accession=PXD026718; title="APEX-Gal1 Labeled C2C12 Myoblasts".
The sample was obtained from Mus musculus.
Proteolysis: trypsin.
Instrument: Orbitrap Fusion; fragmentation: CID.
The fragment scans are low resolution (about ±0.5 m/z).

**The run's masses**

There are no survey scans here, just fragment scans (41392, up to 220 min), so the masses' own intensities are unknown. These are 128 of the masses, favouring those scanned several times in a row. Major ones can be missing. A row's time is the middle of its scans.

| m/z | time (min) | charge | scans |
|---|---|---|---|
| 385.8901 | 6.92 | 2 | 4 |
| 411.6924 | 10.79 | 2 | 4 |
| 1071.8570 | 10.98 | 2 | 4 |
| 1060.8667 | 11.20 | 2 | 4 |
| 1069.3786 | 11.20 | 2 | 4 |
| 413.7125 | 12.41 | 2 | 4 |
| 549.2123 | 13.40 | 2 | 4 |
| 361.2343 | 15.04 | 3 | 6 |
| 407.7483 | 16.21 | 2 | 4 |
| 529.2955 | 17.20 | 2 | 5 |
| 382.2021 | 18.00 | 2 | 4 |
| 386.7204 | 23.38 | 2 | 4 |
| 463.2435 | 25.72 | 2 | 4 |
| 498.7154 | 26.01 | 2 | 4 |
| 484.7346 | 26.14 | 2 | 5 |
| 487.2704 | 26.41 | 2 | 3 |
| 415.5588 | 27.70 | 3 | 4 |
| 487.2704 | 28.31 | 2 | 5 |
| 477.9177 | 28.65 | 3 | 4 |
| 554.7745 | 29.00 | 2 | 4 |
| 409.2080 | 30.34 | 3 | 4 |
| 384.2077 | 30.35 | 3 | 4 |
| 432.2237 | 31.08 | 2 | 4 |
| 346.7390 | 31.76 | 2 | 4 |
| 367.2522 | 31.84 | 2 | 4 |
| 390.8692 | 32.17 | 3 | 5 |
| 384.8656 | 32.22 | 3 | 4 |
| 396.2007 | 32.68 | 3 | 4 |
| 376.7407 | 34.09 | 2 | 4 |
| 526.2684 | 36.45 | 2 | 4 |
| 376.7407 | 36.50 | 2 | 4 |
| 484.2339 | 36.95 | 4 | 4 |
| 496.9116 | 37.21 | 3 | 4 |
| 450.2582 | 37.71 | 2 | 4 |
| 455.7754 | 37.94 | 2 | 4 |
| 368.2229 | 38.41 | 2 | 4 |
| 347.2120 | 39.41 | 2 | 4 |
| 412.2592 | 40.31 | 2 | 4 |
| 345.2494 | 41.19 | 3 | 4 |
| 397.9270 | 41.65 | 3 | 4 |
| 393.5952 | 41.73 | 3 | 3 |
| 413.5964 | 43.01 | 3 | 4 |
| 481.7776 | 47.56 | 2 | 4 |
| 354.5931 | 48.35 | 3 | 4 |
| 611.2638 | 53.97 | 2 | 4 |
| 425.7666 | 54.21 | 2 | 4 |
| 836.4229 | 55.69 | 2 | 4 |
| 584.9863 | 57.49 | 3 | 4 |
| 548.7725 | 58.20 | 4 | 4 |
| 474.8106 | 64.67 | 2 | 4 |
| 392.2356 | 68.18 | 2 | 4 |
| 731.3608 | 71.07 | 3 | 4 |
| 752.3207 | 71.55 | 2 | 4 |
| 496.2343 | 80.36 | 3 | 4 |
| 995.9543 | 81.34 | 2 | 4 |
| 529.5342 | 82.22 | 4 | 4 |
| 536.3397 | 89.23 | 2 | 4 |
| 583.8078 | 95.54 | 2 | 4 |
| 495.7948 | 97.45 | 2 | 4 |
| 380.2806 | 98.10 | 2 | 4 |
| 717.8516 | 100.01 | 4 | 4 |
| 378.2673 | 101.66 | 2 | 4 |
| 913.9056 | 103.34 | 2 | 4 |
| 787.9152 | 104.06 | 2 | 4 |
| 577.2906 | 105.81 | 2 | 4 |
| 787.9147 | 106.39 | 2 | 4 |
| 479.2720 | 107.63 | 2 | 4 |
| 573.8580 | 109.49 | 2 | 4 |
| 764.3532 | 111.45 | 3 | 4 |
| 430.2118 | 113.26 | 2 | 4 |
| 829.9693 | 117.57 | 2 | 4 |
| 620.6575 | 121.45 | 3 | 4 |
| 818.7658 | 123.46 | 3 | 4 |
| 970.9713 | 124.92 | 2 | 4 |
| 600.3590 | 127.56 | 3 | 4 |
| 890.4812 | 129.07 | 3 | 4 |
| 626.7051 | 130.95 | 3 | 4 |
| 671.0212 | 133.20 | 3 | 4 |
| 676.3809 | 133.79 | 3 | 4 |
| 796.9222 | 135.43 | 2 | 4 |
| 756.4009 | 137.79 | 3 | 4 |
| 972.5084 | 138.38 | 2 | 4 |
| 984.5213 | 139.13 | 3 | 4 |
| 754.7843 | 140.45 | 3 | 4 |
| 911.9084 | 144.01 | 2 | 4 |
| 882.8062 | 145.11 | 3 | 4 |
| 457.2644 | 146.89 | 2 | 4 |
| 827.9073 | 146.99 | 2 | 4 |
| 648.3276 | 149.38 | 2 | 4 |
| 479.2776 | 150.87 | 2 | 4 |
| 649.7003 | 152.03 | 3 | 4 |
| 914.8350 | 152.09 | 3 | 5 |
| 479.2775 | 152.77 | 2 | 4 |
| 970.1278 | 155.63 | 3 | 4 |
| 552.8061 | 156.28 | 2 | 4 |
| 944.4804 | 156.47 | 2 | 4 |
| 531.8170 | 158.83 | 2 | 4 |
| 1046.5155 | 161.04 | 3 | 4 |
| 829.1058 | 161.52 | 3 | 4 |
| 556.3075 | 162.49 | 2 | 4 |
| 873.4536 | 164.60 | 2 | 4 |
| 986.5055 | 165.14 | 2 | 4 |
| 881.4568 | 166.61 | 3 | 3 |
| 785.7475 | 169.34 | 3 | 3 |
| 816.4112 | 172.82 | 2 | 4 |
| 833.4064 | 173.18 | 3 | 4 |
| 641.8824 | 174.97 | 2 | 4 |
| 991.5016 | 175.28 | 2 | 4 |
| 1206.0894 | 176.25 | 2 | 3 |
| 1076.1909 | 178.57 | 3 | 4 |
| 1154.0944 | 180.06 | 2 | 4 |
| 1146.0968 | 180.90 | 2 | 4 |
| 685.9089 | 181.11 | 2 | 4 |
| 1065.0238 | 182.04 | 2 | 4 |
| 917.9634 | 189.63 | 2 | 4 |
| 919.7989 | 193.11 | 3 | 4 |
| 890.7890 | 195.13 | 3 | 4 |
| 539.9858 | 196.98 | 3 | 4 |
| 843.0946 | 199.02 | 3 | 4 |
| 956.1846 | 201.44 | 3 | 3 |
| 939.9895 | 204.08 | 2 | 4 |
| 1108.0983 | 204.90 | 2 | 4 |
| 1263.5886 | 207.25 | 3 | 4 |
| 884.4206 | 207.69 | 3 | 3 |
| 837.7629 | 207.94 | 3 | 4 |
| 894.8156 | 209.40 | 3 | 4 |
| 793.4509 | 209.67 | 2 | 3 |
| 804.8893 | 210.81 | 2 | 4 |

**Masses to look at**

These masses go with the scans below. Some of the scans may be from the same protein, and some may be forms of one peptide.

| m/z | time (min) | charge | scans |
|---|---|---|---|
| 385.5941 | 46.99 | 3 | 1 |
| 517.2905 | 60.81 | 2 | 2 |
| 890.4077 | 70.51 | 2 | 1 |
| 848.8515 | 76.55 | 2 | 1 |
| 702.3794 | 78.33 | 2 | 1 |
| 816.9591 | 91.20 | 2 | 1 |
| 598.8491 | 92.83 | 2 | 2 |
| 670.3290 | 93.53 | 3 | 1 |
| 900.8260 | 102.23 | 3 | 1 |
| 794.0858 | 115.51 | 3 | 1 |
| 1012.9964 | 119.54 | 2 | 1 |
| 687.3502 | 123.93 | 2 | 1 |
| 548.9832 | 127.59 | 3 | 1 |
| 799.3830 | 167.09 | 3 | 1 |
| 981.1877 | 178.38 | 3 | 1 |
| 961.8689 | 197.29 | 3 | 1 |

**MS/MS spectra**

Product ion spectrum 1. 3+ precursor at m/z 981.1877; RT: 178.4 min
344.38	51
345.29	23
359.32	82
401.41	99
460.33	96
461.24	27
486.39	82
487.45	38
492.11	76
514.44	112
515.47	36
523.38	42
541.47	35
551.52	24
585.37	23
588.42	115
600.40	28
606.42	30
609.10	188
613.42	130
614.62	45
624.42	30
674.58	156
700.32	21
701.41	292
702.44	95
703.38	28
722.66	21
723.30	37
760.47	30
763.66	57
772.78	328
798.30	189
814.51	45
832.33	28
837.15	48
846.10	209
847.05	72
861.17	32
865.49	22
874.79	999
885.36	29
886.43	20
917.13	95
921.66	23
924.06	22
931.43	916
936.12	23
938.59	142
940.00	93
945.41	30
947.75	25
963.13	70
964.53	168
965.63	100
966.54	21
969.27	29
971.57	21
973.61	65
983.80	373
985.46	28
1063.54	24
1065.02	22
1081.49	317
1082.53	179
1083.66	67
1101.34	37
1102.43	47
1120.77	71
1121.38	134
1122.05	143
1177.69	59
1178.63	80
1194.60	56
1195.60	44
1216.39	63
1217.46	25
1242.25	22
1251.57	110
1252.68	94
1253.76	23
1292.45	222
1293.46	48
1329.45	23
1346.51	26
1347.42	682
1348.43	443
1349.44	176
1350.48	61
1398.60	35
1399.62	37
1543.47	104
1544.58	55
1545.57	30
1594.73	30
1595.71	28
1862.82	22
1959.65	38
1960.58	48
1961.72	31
Annotation:
y3: 359.32
y4: 460.33
y5: 588.42
y6: 701.41
y7: 814.51
y8: 885.36
y10: 1081.49
y11: 1194.60
y12: 1251.57
y13: 1398.60
y15: 1594.73
y15^2: 798.30
b7: 1101.34
b8: 1216.39
b9: 1347.42
b11: 1543.47
b11^2: 772.78
b12^2: 846.10
b13^2: 874.79
b14^2: 931.43
b18^2: 1121.38
b21^2: 1292.45
y9-H2O: 964.53
y10-H2O: 1063.54
b9-H2O: 1329.45
y4 13C: 461.24
y6 13C: 702.44
y8 13C: 886.43
y9-H2O 13C: 965.63
y10 13C: 1082.53
y11 13C: 1195.60
b8 13C: 1217.46
y12 13C: 1252.68
b9 13C: 1348.43
y13 13C: 1399.62
b11 13C: 1544.58
y15 13C: 1595.71
Likeliest peptide: [TMT6plex]-LQC[Carbamidomethyl]ENVQDMPVFGIVPAIIQTPSR
Reliability: 0.99
Runners-up: none
Source protein: Disintegrin and metalloproteinase domain-containing protein 9 (Adam9, Q61072)

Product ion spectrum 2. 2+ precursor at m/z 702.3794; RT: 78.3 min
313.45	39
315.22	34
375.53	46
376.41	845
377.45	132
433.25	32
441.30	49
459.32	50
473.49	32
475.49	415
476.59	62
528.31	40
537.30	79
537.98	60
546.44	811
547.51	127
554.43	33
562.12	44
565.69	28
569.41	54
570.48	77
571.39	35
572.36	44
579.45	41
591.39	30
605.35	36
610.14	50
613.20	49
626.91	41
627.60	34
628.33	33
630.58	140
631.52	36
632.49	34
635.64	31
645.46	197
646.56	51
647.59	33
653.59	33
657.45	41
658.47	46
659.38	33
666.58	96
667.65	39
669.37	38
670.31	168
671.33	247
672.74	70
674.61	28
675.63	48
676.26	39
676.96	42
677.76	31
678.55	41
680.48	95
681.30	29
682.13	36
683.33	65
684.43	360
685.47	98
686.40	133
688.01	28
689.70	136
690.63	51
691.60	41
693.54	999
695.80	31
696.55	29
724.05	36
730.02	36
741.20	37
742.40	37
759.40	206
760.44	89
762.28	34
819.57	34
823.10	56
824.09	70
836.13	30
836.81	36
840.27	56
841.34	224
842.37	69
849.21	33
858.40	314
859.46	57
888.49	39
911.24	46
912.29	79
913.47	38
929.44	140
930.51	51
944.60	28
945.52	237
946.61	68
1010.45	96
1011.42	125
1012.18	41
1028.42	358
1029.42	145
Annotation:
y1: 376.41
y2: 475.49
y3: 546.44
y4: 645.46
y6: 888.49
y7: 945.52
y9^2: 630.58
b4: 459.32
b8: 858.40
b9: 929.44
b10: 1028.42
b4-H2O: 441.30
b8-NH3: 841.34
b10-H2O: 1010.45
b10-NH3: 1011.42
b7 or y5: 759.40
p-H2O^2: 693.54
y1 13C: 377.45
y2 13C: 476.59
y3 13C: 547.51
y4 13C: 646.56
b8-NH3 13C: 842.37
b8 13C: 859.46
b9 13C: 930.51
y7 13C: 946.61
b10 13C: 1029.42
Likeliest peptide: GSWQGENVAVK[TMT6plex]
Reliability: 0.99
Runners-up: none
Source protein: Activin receptor type-1 (Acvr1, P37172)

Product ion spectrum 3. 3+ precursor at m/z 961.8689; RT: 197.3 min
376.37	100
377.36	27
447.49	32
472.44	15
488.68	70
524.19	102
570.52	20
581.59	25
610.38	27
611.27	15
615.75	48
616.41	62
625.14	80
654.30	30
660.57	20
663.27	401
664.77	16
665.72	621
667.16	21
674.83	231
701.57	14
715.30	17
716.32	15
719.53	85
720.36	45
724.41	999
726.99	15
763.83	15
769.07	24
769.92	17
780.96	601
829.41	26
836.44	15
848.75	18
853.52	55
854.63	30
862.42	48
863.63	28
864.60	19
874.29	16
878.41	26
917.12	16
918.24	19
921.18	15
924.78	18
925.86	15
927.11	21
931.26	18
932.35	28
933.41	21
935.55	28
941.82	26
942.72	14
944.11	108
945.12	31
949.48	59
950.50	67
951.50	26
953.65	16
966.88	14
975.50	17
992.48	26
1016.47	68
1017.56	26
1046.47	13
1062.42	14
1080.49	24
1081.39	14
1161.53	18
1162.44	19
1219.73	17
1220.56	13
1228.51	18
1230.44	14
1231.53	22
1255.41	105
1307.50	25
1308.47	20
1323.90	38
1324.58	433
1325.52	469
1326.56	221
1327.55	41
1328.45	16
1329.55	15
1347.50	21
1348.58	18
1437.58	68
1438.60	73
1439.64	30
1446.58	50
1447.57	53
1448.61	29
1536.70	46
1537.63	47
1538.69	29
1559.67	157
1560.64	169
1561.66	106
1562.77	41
Annotation:
y1: 376.37
y3: 610.38
y7: 1080.49
y9: 1324.58
y9^2: 663.27
y10: 1437.58
y10^2: 719.53
y11: 1536.70
y11^2: 769.07
b6: 862.42
b8^2: 524.19
b11: 1347.50
b11^2: 674.83
b12: 1446.58
b13: 1559.67
y6-NH3: 949.48
y20-NH3^2: 1255.41
b11-H2O^2: 665.72
y1 13C: 377.36
y7 13C: 1081.39
b11 13C: 1348.58
y10 13C: 1438.60
b12 13C: 1447.57
y11 13C: 1537.63
b13 13C: 1560.64
Likeliest peptide: [TMT6plex]-GALVYELADSVVIPFNIQDYAK[TMT6plex]
Reliability: 0.99
Runners-up: none
Source protein: N-acetylated-alpha-linked acidic dipeptidase 2 (Naalad2, Q9CZR2)

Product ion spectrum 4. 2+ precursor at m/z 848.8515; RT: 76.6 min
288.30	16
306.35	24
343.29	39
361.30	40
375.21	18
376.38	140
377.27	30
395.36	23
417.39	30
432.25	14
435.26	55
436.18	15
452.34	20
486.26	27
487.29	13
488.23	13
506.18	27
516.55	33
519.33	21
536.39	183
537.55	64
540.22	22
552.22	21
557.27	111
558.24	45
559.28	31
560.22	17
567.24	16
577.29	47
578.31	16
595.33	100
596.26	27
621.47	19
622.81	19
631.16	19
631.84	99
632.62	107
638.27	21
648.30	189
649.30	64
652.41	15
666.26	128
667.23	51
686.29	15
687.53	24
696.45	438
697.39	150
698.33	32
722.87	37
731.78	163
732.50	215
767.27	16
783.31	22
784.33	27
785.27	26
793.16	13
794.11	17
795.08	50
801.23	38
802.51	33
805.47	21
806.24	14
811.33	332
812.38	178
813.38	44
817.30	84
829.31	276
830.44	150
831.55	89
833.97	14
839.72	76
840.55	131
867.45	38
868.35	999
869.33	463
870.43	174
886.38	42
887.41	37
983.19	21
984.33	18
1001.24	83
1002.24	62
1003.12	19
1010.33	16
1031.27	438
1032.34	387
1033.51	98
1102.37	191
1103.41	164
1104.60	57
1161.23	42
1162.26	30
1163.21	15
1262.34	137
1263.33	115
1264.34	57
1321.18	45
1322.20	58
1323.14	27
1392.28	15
Annotation:
y1: 376.38
y2: 536.39
y4: 811.33
y5: 868.35
y6: 1031.27
y7: 1102.37
y8: 1262.34
y8^2: 631.84
y10^2: 731.78
y11^2: 805.47
b4: 435.26
b5: 595.33
b6: 666.26
b7: 829.31
b8: 886.38
b9: 1001.24
b10: 1161.23
y2-NH3: 519.33
b5-H2O: 577.29
b6-H2O: 648.30
b9-H2O: 983.19
a6: 638.27
y3 or y9^2: 696.45
y1 13C: 377.27
b4 13C: 436.18
y2 13C: 537.55
b5-H2O 13C: 578.31
b5 13C: 596.26
b6-H2O 13C: 649.30
b6 13C: 667.23
y4 13C: 812.38
b7 13C: 830.44
y5 13C: 869.33
b9 13C: 1002.24
y7 13C: 1103.41
b10 13C: 1162.26
y8 13C: 1263.33
Likeliest peptide: SFAEC[Carbamidomethyl]AYGDC[Carbamidomethyl]C[Carbamidomethyl]K[TMT6plex]
Reliability: 0.99
Runners-up: none
Source protein: Disintegrin and metalloproteinase domain-containing protein 9 (Adam9, Q61072)

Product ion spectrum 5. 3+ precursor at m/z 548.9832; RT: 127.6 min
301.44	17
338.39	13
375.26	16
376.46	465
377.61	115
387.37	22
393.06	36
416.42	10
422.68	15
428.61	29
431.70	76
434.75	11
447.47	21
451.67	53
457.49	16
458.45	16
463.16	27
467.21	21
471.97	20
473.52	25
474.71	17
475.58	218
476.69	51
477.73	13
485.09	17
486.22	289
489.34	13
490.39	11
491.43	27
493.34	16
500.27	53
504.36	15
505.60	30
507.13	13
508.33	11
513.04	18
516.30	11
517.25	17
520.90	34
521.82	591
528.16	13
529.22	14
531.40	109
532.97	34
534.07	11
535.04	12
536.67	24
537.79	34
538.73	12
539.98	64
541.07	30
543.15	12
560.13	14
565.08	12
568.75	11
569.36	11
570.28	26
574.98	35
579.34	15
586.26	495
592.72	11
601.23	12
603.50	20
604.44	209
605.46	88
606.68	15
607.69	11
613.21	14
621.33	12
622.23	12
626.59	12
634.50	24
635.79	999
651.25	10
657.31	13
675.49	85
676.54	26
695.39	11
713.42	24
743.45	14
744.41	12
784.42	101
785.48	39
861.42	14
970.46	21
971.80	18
Annotation:
y1: 376.46
y2: 475.58
y3: 604.44
y4: 675.49
b5: 713.42
b6: 784.42
b7: 970.46
b7^2: 486.22
b9^2: 586.26
b10^2: 635.79
y1 13C: 377.61
y2 13C: 476.69
y3 13C: 605.46
y4 13C: 676.54
b6 13C: 785.48
Likeliest peptide: [TMT6plex]-ADPSLAWAEVK[TMT6plex]
Reliability: 0.99
Runners-up: none
Source protein: N-acetylated-alpha-linked acidic dipeptidase 2 (Naalad2, Q9CZR2)

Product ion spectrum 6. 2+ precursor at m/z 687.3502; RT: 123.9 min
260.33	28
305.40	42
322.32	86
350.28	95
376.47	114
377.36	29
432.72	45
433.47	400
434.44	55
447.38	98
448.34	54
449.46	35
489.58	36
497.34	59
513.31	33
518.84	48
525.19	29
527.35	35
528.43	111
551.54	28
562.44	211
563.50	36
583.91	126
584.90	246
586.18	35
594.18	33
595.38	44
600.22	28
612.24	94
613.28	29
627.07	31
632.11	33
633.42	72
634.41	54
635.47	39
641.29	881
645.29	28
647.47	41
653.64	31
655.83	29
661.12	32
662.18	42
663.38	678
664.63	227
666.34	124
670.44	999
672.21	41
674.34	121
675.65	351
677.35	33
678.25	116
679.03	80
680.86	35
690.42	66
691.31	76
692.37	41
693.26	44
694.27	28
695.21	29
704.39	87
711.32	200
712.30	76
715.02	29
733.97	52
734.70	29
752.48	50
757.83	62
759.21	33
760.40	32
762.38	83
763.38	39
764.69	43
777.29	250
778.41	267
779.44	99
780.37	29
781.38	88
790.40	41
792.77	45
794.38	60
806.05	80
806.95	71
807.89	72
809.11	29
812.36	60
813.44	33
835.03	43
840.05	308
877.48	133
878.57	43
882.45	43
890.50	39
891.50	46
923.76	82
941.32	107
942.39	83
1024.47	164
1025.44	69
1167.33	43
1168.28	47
Annotation:
y1: 376.47
y2: 433.47
y3: 562.44
y4: 663.38
y5: 762.38
y6: 877.48
y7: 1024.47
b2: 350.28
b3: 497.34
b4: 612.24
b5: 711.32
b6: 812.36
b7: 941.32
y4-H2O: 645.29
b5-H2O: 693.26
b6-H2O: 794.38
a2: 322.32
p-H2O^2: 678.25
y1 13C: 377.36
y2 13C: 434.44
y3 13C: 563.50
b4 13C: 613.28
b5 13C: 712.30
y5 13C: 763.38
b6 13C: 813.44
y6 13C: 878.57
y7 13C: 1025.44
Likeliest peptide: WYFDVTEGK[TMT6plex]
Reliability: 0.99
Runners-up: none
Source protein: Amyloid-beta precursor protein (App, P12023)

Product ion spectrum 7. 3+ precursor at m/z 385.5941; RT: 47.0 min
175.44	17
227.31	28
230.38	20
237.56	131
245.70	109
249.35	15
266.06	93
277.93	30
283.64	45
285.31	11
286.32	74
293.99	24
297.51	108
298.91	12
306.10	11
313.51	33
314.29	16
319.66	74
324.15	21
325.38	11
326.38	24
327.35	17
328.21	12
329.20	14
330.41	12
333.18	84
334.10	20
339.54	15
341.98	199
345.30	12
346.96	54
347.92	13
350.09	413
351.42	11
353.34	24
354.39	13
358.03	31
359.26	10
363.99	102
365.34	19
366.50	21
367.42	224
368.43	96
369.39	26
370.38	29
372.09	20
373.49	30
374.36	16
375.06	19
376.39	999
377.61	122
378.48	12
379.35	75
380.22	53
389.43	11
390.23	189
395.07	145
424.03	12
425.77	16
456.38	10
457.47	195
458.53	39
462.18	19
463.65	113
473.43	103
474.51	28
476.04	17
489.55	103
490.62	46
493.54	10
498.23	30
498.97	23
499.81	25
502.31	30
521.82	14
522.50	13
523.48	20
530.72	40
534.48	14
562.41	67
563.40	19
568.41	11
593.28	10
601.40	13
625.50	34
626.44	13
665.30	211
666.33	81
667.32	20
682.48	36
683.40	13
Annotation:
y1: 376.39
y2: 473.43
y2^2: 237.56
y3^2: 266.06
y5^2: 350.09
b2: 457.47
b4: 625.50
b5: 682.48
b5^2: 341.98
b6^2: 390.23
b2 13C: 458.53
y2 13C: 474.51
b4 13C: 626.44
b5 13C: 683.40
Likeliest peptide: K[TMT6plex]VPAGPK[TMT6plex]
Reliability: 0.25
Runners-up: none
Source protein: Large ribosomal subunit protein uL30 (Rpl7, P14148), if the peptide is right

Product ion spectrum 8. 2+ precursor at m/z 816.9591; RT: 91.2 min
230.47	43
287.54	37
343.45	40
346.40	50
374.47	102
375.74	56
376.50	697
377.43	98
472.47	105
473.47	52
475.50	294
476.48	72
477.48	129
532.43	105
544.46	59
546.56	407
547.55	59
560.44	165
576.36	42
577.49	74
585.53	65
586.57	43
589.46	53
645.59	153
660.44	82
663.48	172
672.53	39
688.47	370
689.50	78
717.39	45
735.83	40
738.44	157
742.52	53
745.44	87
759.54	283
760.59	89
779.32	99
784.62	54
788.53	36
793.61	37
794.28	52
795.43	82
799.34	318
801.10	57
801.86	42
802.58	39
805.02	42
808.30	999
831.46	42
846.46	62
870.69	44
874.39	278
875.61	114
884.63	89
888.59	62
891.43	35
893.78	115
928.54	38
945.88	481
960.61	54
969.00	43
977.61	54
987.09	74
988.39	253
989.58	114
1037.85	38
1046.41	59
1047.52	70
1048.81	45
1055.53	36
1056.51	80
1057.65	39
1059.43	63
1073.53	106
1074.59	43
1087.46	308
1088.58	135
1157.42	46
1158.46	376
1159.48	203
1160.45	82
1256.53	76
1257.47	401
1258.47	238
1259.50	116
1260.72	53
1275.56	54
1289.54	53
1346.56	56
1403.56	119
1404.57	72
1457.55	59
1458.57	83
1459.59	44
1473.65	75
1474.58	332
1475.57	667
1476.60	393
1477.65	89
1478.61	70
Compared with scan 2, the neutral mass is about 229.16 Da heavier. The peaks in common include that scan's y1, y2, y3, y4, y6 and y7. Moved by the same mass: scan 2's b4 to 688.47, b8 to 1087.46, b9 to 1158.46, b10 to 1257.47.
Annotation:
y1: 376.50
y2: 475.50
y3: 546.56
y4: 645.59
y5: 759.54
y6: 888.59
y7: 945.88
y8: 1073.53
b2: 374.47
b3: 560.44
b4: 688.47
b5: 745.44
b6: 874.39
b7: 988.39
b8: 1087.46
b9: 1158.46
b10: 1257.47
y5-NH3: 742.52
y6-H2O: 870.69
y7-NH3: 928.54
a2: 346.40
a3: 532.43
a4: 660.44
a7: 960.61
p-H2O^2: 808.30
y1 13C: 377.43
y2 13C: 476.48
y3 13C: 547.55
b4 13C: 689.50
y5 13C: 760.59
b7 13C: 989.58
y8 13C: 1074.59
b8 13C: 1088.58
b9 13C: 1159.48
b10 13C: 1258.47
Likeliest peptide: [TMT6plex]-GSWQGENVAVK[TMT6plex]
Reliability: 0.99
Runners-up: none
Source protein: Activin receptor type-1 (Acvr1, P37172)

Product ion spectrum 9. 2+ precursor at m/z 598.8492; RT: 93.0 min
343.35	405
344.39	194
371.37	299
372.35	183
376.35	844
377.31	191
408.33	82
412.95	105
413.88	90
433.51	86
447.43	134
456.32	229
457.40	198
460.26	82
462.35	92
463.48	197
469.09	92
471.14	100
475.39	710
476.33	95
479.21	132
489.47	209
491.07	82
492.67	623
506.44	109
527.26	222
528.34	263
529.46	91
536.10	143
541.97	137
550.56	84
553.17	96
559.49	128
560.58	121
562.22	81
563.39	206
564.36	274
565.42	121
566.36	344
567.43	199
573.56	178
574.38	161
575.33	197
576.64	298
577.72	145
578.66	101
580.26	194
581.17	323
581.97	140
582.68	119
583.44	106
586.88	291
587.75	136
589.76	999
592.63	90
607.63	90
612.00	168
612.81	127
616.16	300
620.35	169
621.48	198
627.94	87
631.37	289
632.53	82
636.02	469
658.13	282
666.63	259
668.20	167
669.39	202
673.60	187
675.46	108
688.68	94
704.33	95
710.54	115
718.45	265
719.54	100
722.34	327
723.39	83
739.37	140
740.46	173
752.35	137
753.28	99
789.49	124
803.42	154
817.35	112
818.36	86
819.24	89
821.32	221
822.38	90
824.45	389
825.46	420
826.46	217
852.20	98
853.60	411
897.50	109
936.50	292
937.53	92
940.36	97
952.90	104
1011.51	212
Annotation:
y1: 376.35
y2: 475.39
y4: 631.37
y5: 718.45
y6: 789.49
y7: 936.50
b3: 408.33
b4: 479.21
b5: 566.36
b7: 722.34
b8: 821.32
b7-H2O: 704.33
b8-H2O: 803.42
p-H2O^2: 589.76
y1 13C: 377.31
y2 13C: 476.33
y4 13C: 632.53
y5 13C: 719.54
b7 13C: 723.39
b8 13C: 822.38
y7 13C: 937.53
Likeliest peptide: LM[Oxidation]FASGVVK[TMT6plex]
Reliability: 0.99
Runners-up: none
Source protein: Lipase maturation factor 2 (Lmf2, Q8C3X8)

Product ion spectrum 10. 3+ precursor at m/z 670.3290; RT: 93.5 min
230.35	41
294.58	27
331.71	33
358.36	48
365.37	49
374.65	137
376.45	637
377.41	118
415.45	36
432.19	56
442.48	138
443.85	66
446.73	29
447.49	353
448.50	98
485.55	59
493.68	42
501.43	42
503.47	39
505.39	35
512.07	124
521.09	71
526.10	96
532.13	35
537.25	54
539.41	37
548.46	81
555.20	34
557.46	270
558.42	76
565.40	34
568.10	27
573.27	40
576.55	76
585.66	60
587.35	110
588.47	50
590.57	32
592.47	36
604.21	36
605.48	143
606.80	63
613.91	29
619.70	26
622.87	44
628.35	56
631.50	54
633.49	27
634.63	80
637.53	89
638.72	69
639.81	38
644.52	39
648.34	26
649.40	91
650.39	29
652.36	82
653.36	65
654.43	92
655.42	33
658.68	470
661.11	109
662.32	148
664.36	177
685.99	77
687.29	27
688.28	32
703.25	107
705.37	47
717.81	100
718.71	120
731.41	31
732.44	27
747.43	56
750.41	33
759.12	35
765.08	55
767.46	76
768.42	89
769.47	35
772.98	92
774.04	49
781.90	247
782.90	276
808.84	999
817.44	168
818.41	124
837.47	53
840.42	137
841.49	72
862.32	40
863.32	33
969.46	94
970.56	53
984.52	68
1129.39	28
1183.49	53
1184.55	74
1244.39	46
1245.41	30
Annotation:
y1: 376.45
y2: 447.49
y3: 548.46
y4: 605.48
b2: 442.48
b3: 557.46
b4: 654.43
b6: 840.42
b7: 969.46
b10^2: 703.25
b12^2: 781.90
b13^2: 817.44
y4-H2O: 587.35
y7-H2O^2: 512.07
b3-H2O: 539.41
b12-H2O^2: 772.98
b13-H2O^2: 808.84
y1 13C: 377.41
y2 13C: 448.50
b3 13C: 558.42
b4 13C: 655.42
b6 13C: 841.49
b7 13C: 970.56
Likeliest peptide: [TMT6plex]-LVDPGEEC[Carbamidomethyl]DC[Carbamidomethyl]GTAK[TMT6plex]
Reliability: 0.99
Runners-up: none
Source protein: Disintegrin and metalloproteinase domain-containing protein 9 (Adam9, Q61072)

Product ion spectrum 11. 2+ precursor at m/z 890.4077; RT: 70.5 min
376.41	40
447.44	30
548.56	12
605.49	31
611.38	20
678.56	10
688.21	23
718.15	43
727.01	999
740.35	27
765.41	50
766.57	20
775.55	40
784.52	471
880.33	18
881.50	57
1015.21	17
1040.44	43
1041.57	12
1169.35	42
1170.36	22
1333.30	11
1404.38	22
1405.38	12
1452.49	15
Relative to scan 10, this peptide measures about 229.16 Da lighter. Shared peaks include scan 10's y1, y2 and y4. Shifted by that mass: scan 10's b6 to 611.38, b7 to 740.35.
Annotation:
y1: 376.41
y2: 447.44
y4: 605.49
y5: 765.41
y6: 880.33
y7: 1040.44
y8: 1169.35
y11^2: 727.01
y12^2: 784.52
b6: 611.38
b7: 740.35
b13: 1404.38
y12-H2O^2: 775.55
p-H2O^2: 881.50
y5 13C: 766.57
y7 13C: 1041.57
y8 13C: 1170.36
b13 13C: 1405.38
Likeliest peptide: LVDPGEEC[Carbamidomethyl]DC[Carbamidomethyl]GTAK[TMT6plex]
Reliability: 0.99
Runners-up: none
Source protein: Disintegrin and metalloproteinase domain-containing protein 9 (Adam9, Q61072)

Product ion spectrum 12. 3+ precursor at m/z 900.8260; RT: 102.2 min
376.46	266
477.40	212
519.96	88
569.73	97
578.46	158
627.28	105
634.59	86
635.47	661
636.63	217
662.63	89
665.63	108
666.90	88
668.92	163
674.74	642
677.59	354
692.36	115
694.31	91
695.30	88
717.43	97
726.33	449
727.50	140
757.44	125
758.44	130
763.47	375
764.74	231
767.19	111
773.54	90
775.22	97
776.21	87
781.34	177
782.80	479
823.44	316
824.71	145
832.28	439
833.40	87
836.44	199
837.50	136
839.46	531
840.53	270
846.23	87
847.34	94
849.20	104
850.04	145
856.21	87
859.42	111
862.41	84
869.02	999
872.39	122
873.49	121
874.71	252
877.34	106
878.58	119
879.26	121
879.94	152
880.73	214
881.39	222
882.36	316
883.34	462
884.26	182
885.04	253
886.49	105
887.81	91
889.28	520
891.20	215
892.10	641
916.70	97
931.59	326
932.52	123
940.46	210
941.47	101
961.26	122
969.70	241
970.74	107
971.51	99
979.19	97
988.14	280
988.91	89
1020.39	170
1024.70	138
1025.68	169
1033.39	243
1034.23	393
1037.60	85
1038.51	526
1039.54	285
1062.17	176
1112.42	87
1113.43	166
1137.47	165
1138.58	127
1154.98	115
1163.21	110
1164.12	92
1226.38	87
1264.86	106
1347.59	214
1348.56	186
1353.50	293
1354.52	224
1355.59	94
Annotation:
y1: 376.46
y2: 477.40
y3: 578.46
y4: 635.47
y5: 763.47
y7: 1038.51
y8: 1137.47
y10: 1347.59
y15^2: 931.59
y16^2: 988.14
y17^2: 1037.60
b5: 627.28
b6: 726.33
b7: 839.46
b8: 940.46
b12^2: 677.59
b14^2: 782.80
b15^2: 832.28
b17^2: 969.70
b19^2: 1062.17
b21^2: 1163.21
y4 13C: 636.63
b6 13C: 727.50
b7 13C: 840.53
b8 13C: 941.47
y7 13C: 1039.54
y8 13C: 1138.58
y10 13C: 1348.56
Likeliest peptide: RNENLVITGNNQPIVFQQGTTK[TMT6plex]
Reliability: 0.99
Runners-up: none
Source protein: Beta-sarcoglycan (Sgcb, P82349)

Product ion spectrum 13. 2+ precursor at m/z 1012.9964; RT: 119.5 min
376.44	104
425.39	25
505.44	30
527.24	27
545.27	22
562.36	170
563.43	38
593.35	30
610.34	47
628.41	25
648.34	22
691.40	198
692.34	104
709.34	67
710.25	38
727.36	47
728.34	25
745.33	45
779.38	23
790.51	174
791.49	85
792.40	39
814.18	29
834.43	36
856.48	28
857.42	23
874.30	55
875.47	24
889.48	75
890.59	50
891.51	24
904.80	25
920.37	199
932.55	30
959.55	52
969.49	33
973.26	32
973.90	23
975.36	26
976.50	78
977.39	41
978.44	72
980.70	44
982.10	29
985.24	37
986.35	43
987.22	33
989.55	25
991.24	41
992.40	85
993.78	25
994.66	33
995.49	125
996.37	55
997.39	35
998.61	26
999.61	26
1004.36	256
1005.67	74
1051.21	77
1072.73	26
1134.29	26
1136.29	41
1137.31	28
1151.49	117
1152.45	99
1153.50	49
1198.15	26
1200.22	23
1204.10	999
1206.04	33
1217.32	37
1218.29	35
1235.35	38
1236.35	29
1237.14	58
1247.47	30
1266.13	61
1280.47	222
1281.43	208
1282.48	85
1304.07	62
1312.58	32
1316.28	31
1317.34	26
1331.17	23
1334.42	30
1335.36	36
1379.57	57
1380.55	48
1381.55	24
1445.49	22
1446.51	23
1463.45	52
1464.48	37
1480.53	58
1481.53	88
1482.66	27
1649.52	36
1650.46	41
Annotation:
y1: 376.44
y2: 505.44
y3: 562.36
y4: 691.40
y5: 790.51
y6: 889.48
y8: 1151.49
y9: 1280.47
y15^2: 920.37
b8: 745.33
b9: 874.30
b6-H2O: 527.24
b8-H2O: 727.36
b9-H2O: 856.48
y3 13C: 563.43
y4 13C: 692.34
b8-H2O 13C: 728.34
y5 13C: 791.49
b9 13C: 875.47
y6 13C: 890.59
y8 13C: 1152.45
y9 13C: 1281.43
Likeliest peptide: SVGDGETVEFDVVEGEK[TMT6plex]
Reliability: 0.99
Runners-up: none
Source protein: Y-box-binding protein 1 (Ybx1, P62960) (or a close relative)

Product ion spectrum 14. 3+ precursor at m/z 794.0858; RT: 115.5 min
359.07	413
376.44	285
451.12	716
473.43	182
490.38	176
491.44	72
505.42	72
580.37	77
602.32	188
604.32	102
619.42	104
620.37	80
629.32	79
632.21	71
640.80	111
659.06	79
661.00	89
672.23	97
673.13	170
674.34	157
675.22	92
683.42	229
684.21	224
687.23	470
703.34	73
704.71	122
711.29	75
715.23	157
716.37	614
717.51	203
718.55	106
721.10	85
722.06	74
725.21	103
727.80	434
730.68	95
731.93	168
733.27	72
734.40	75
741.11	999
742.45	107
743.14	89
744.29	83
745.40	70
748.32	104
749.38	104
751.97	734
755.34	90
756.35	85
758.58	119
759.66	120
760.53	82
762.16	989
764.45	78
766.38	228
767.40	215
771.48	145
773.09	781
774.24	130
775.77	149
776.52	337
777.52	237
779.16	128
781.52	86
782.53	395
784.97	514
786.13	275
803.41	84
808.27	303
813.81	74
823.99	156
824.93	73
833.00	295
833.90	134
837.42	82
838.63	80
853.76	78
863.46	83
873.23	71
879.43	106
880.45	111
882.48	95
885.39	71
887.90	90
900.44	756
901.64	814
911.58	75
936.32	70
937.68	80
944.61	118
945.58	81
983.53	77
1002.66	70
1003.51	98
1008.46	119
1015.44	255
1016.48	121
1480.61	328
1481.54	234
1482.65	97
Annotation:
y2: 490.38
y3: 619.42
y4: 716.37
y5: 803.41
y6: 900.44
y7: 1015.44
y8^2: 687.23
y10^2: 808.27
y12^2: 944.61
y14^3: 727.80
b5: 580.37
b6: 766.38
b7: 879.43
b8: 1008.46
b9^2: 683.42
b10: 1480.61
b10^2: 741.11
b12^2: 833.00
y3-NH3: 602.32
y6-H2O: 882.48
b6-H2O: 748.32
b10-H2O^2: 731.93
b12-H2O^2: 823.99
y2 13C: 491.44
y4 13C: 717.51
y7 13C: 1016.48
b10 13C: 1481.54
Likeliest peptide: SLYESWLEK[TMT6plex]DPSPENK[TMT6plex]
Reliability: 0.99
Runners-up: none
Source protein: N-acetylated-alpha-linked acidic dipeptidase 2 (Naalad2, Q9CZR2)

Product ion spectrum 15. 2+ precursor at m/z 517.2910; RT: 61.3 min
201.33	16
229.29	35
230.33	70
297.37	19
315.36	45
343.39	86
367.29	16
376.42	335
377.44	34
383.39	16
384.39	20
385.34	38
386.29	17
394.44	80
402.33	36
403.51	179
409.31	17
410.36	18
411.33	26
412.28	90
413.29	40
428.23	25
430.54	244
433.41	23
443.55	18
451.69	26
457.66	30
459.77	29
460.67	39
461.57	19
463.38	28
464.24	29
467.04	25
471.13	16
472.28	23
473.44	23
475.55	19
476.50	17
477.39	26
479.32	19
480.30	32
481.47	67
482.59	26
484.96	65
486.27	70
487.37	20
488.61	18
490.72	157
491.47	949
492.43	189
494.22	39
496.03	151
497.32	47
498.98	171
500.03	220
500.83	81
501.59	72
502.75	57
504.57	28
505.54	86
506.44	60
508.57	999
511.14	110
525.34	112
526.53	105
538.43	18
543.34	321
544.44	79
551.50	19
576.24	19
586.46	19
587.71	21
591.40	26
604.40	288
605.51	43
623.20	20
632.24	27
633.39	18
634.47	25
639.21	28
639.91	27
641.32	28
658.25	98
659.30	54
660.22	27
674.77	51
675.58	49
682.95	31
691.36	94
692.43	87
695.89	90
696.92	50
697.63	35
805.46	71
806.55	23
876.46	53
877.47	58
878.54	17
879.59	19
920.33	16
Annotation:
y1: 376.42
y2: 491.47
y3: 604.40
y4: 691.36
y5: 805.46
y5^2: 403.51
b2: 229.29
b3: 343.39
b5: 543.34
b6: 658.25
y2-H2O: 473.44
y5-H2O^2: 394.44
b4-H2O: 412.28
b5-H2O: 525.34
b6-NH3: 641.32
a3: 315.36
p-H2O^2: 508.57
y1 13C: 377.44
y2 13C: 492.43
b5 13C: 544.44
y3 13C: 605.51
b6 13C: 659.30
y5 13C: 806.55
Likeliest peptide: IDNSLDK[TMT6plex]
Reliability: 0.98
Runners-up: none
Source protein: Activin receptor type-1 (Acvr1, P37172) (or a close relative)

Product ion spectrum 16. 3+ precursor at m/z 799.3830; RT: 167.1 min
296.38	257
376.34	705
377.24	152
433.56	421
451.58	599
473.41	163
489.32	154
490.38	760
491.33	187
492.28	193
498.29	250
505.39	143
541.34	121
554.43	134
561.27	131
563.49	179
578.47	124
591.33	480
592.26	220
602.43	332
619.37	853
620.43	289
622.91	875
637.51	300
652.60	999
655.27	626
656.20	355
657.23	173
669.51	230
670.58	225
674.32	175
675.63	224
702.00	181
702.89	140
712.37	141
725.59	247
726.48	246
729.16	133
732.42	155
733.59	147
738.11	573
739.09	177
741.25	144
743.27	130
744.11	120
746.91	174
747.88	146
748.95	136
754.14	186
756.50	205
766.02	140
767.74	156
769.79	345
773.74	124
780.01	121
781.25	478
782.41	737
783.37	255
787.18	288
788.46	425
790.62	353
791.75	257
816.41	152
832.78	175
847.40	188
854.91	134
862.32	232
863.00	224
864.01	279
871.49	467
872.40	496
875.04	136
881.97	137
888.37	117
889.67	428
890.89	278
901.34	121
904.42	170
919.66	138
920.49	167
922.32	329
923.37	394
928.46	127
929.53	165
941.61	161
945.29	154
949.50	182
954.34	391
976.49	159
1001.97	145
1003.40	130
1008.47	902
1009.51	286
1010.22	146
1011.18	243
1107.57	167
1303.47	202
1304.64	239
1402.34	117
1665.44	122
Annotation:
y1: 376.34
y2: 490.38
y3: 619.37
y4: 732.42
y5: 847.40
y7^2: 563.49
y10^2: 738.11
y13^2: 871.49
b6: 655.27
b9: 922.32
b13^2: 702.00
b15^2: 832.78
b16^2: 889.67
b17^2: 954.34
b18^2: 1011.18
y6-H2O: 976.49
y7-H2O: 1107.57
b18-H2O^2: 1001.97
y14^2 or b17-H2O^2: 945.29
y1 13C: 377.24
y2 13C: 491.33
y3 13C: 620.43
b6 13C: 656.20
Likeliest peptide: YAGESFPGIYDAMFDIENK[TMT6plex]
Reliability: 0.99
Runners-up: none
Source protein: N-acetylated-alpha-linked acidic dipeptidase 2 (Naalad2, Q9CZR2)

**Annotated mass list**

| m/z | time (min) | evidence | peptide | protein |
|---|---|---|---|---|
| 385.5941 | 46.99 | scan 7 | K[TMT6plex]VPAGPK[TMT6plex] (only a guess) | Rpl7, if the peptide is right |
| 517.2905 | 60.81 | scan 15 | IDNSLDK[TMT6plex] | Acvr1 (or a close relative) |
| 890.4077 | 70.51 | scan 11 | LVDPGEEC[Carbamidomethyl]DC[Carbamidomethyl]GTAK[TMT6plex] | Adam9 |
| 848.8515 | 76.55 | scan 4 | SFAEC[Carbamidomethyl]AYGDC[Carbamidomethyl]C[Carbamidomethyl]K[TMT6plex] | Adam9 |
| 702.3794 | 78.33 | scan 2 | GSWQGENVAVK[TMT6plex] | Acvr1 |
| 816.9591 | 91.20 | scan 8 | [TMT6plex]-GSWQGENVAVK[TMT6plex] | Acvr1 |
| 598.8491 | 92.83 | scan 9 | LM[Oxidation]FASGVVK[TMT6plex] | Lmf2 |
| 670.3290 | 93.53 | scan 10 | [TMT6plex]-LVDPGEEC[Carbamidomethyl]DC[Carbamidomethyl]GTAK[TMT6plex] | Adam9 |
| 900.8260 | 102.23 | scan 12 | RNENLVITGNNQPIVFQQGTTK[TMT6plex] | Sgcb |
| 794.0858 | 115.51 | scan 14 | SLYESWLEK[TMT6plex]DPSPENK[TMT6plex] | Naalad2 |
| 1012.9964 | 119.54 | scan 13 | SVGDGETVEFDVVEGEK[TMT6plex] | Ybx1 (or a close relative) |
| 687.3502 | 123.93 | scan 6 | WYFDVTEGK[TMT6plex] | App |
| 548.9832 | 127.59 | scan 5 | [TMT6plex]-ADPSLAWAEVK[TMT6plex] | Naalad2 |
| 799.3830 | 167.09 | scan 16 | YAGESFPGIYDAMFDIENK[TMT6plex] | Naalad2 |
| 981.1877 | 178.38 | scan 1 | [TMT6plex]-LQC[Carbamidomethyl]ENVQDMPVFGIVPAIIQTPSR | Adam9 |
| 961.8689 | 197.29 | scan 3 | [TMT6plex]-GALVYELADSVVIPFNIQDYAK[TMT6plex] | Naalad2 |

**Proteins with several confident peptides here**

- Scans 1, 4, 10 and 11: 3 peptides of Disintegrin and metalloproteinase domain-containing protein 9 (Adam9, Q61072). These scans cover residues 421-434, 451-462 and 573-596 of its 845 residues.
- Scans 2, 8 and 15: 2 peptides of Activin receptor type-1 (Acvr1, P37172). These scans cover residues 225-235 and 498-504 of its 509 residues. 1 of the peptides could also come from a close relative.
- Scans 3, 5, 14 and 16: 4 peptides of N-acetylated-alpha-linked acidic dipeptidase 2 (Naalad2, Q9CZR2). These scans cover residues 482-497, 571-592 and 690-719 of its 740 residues.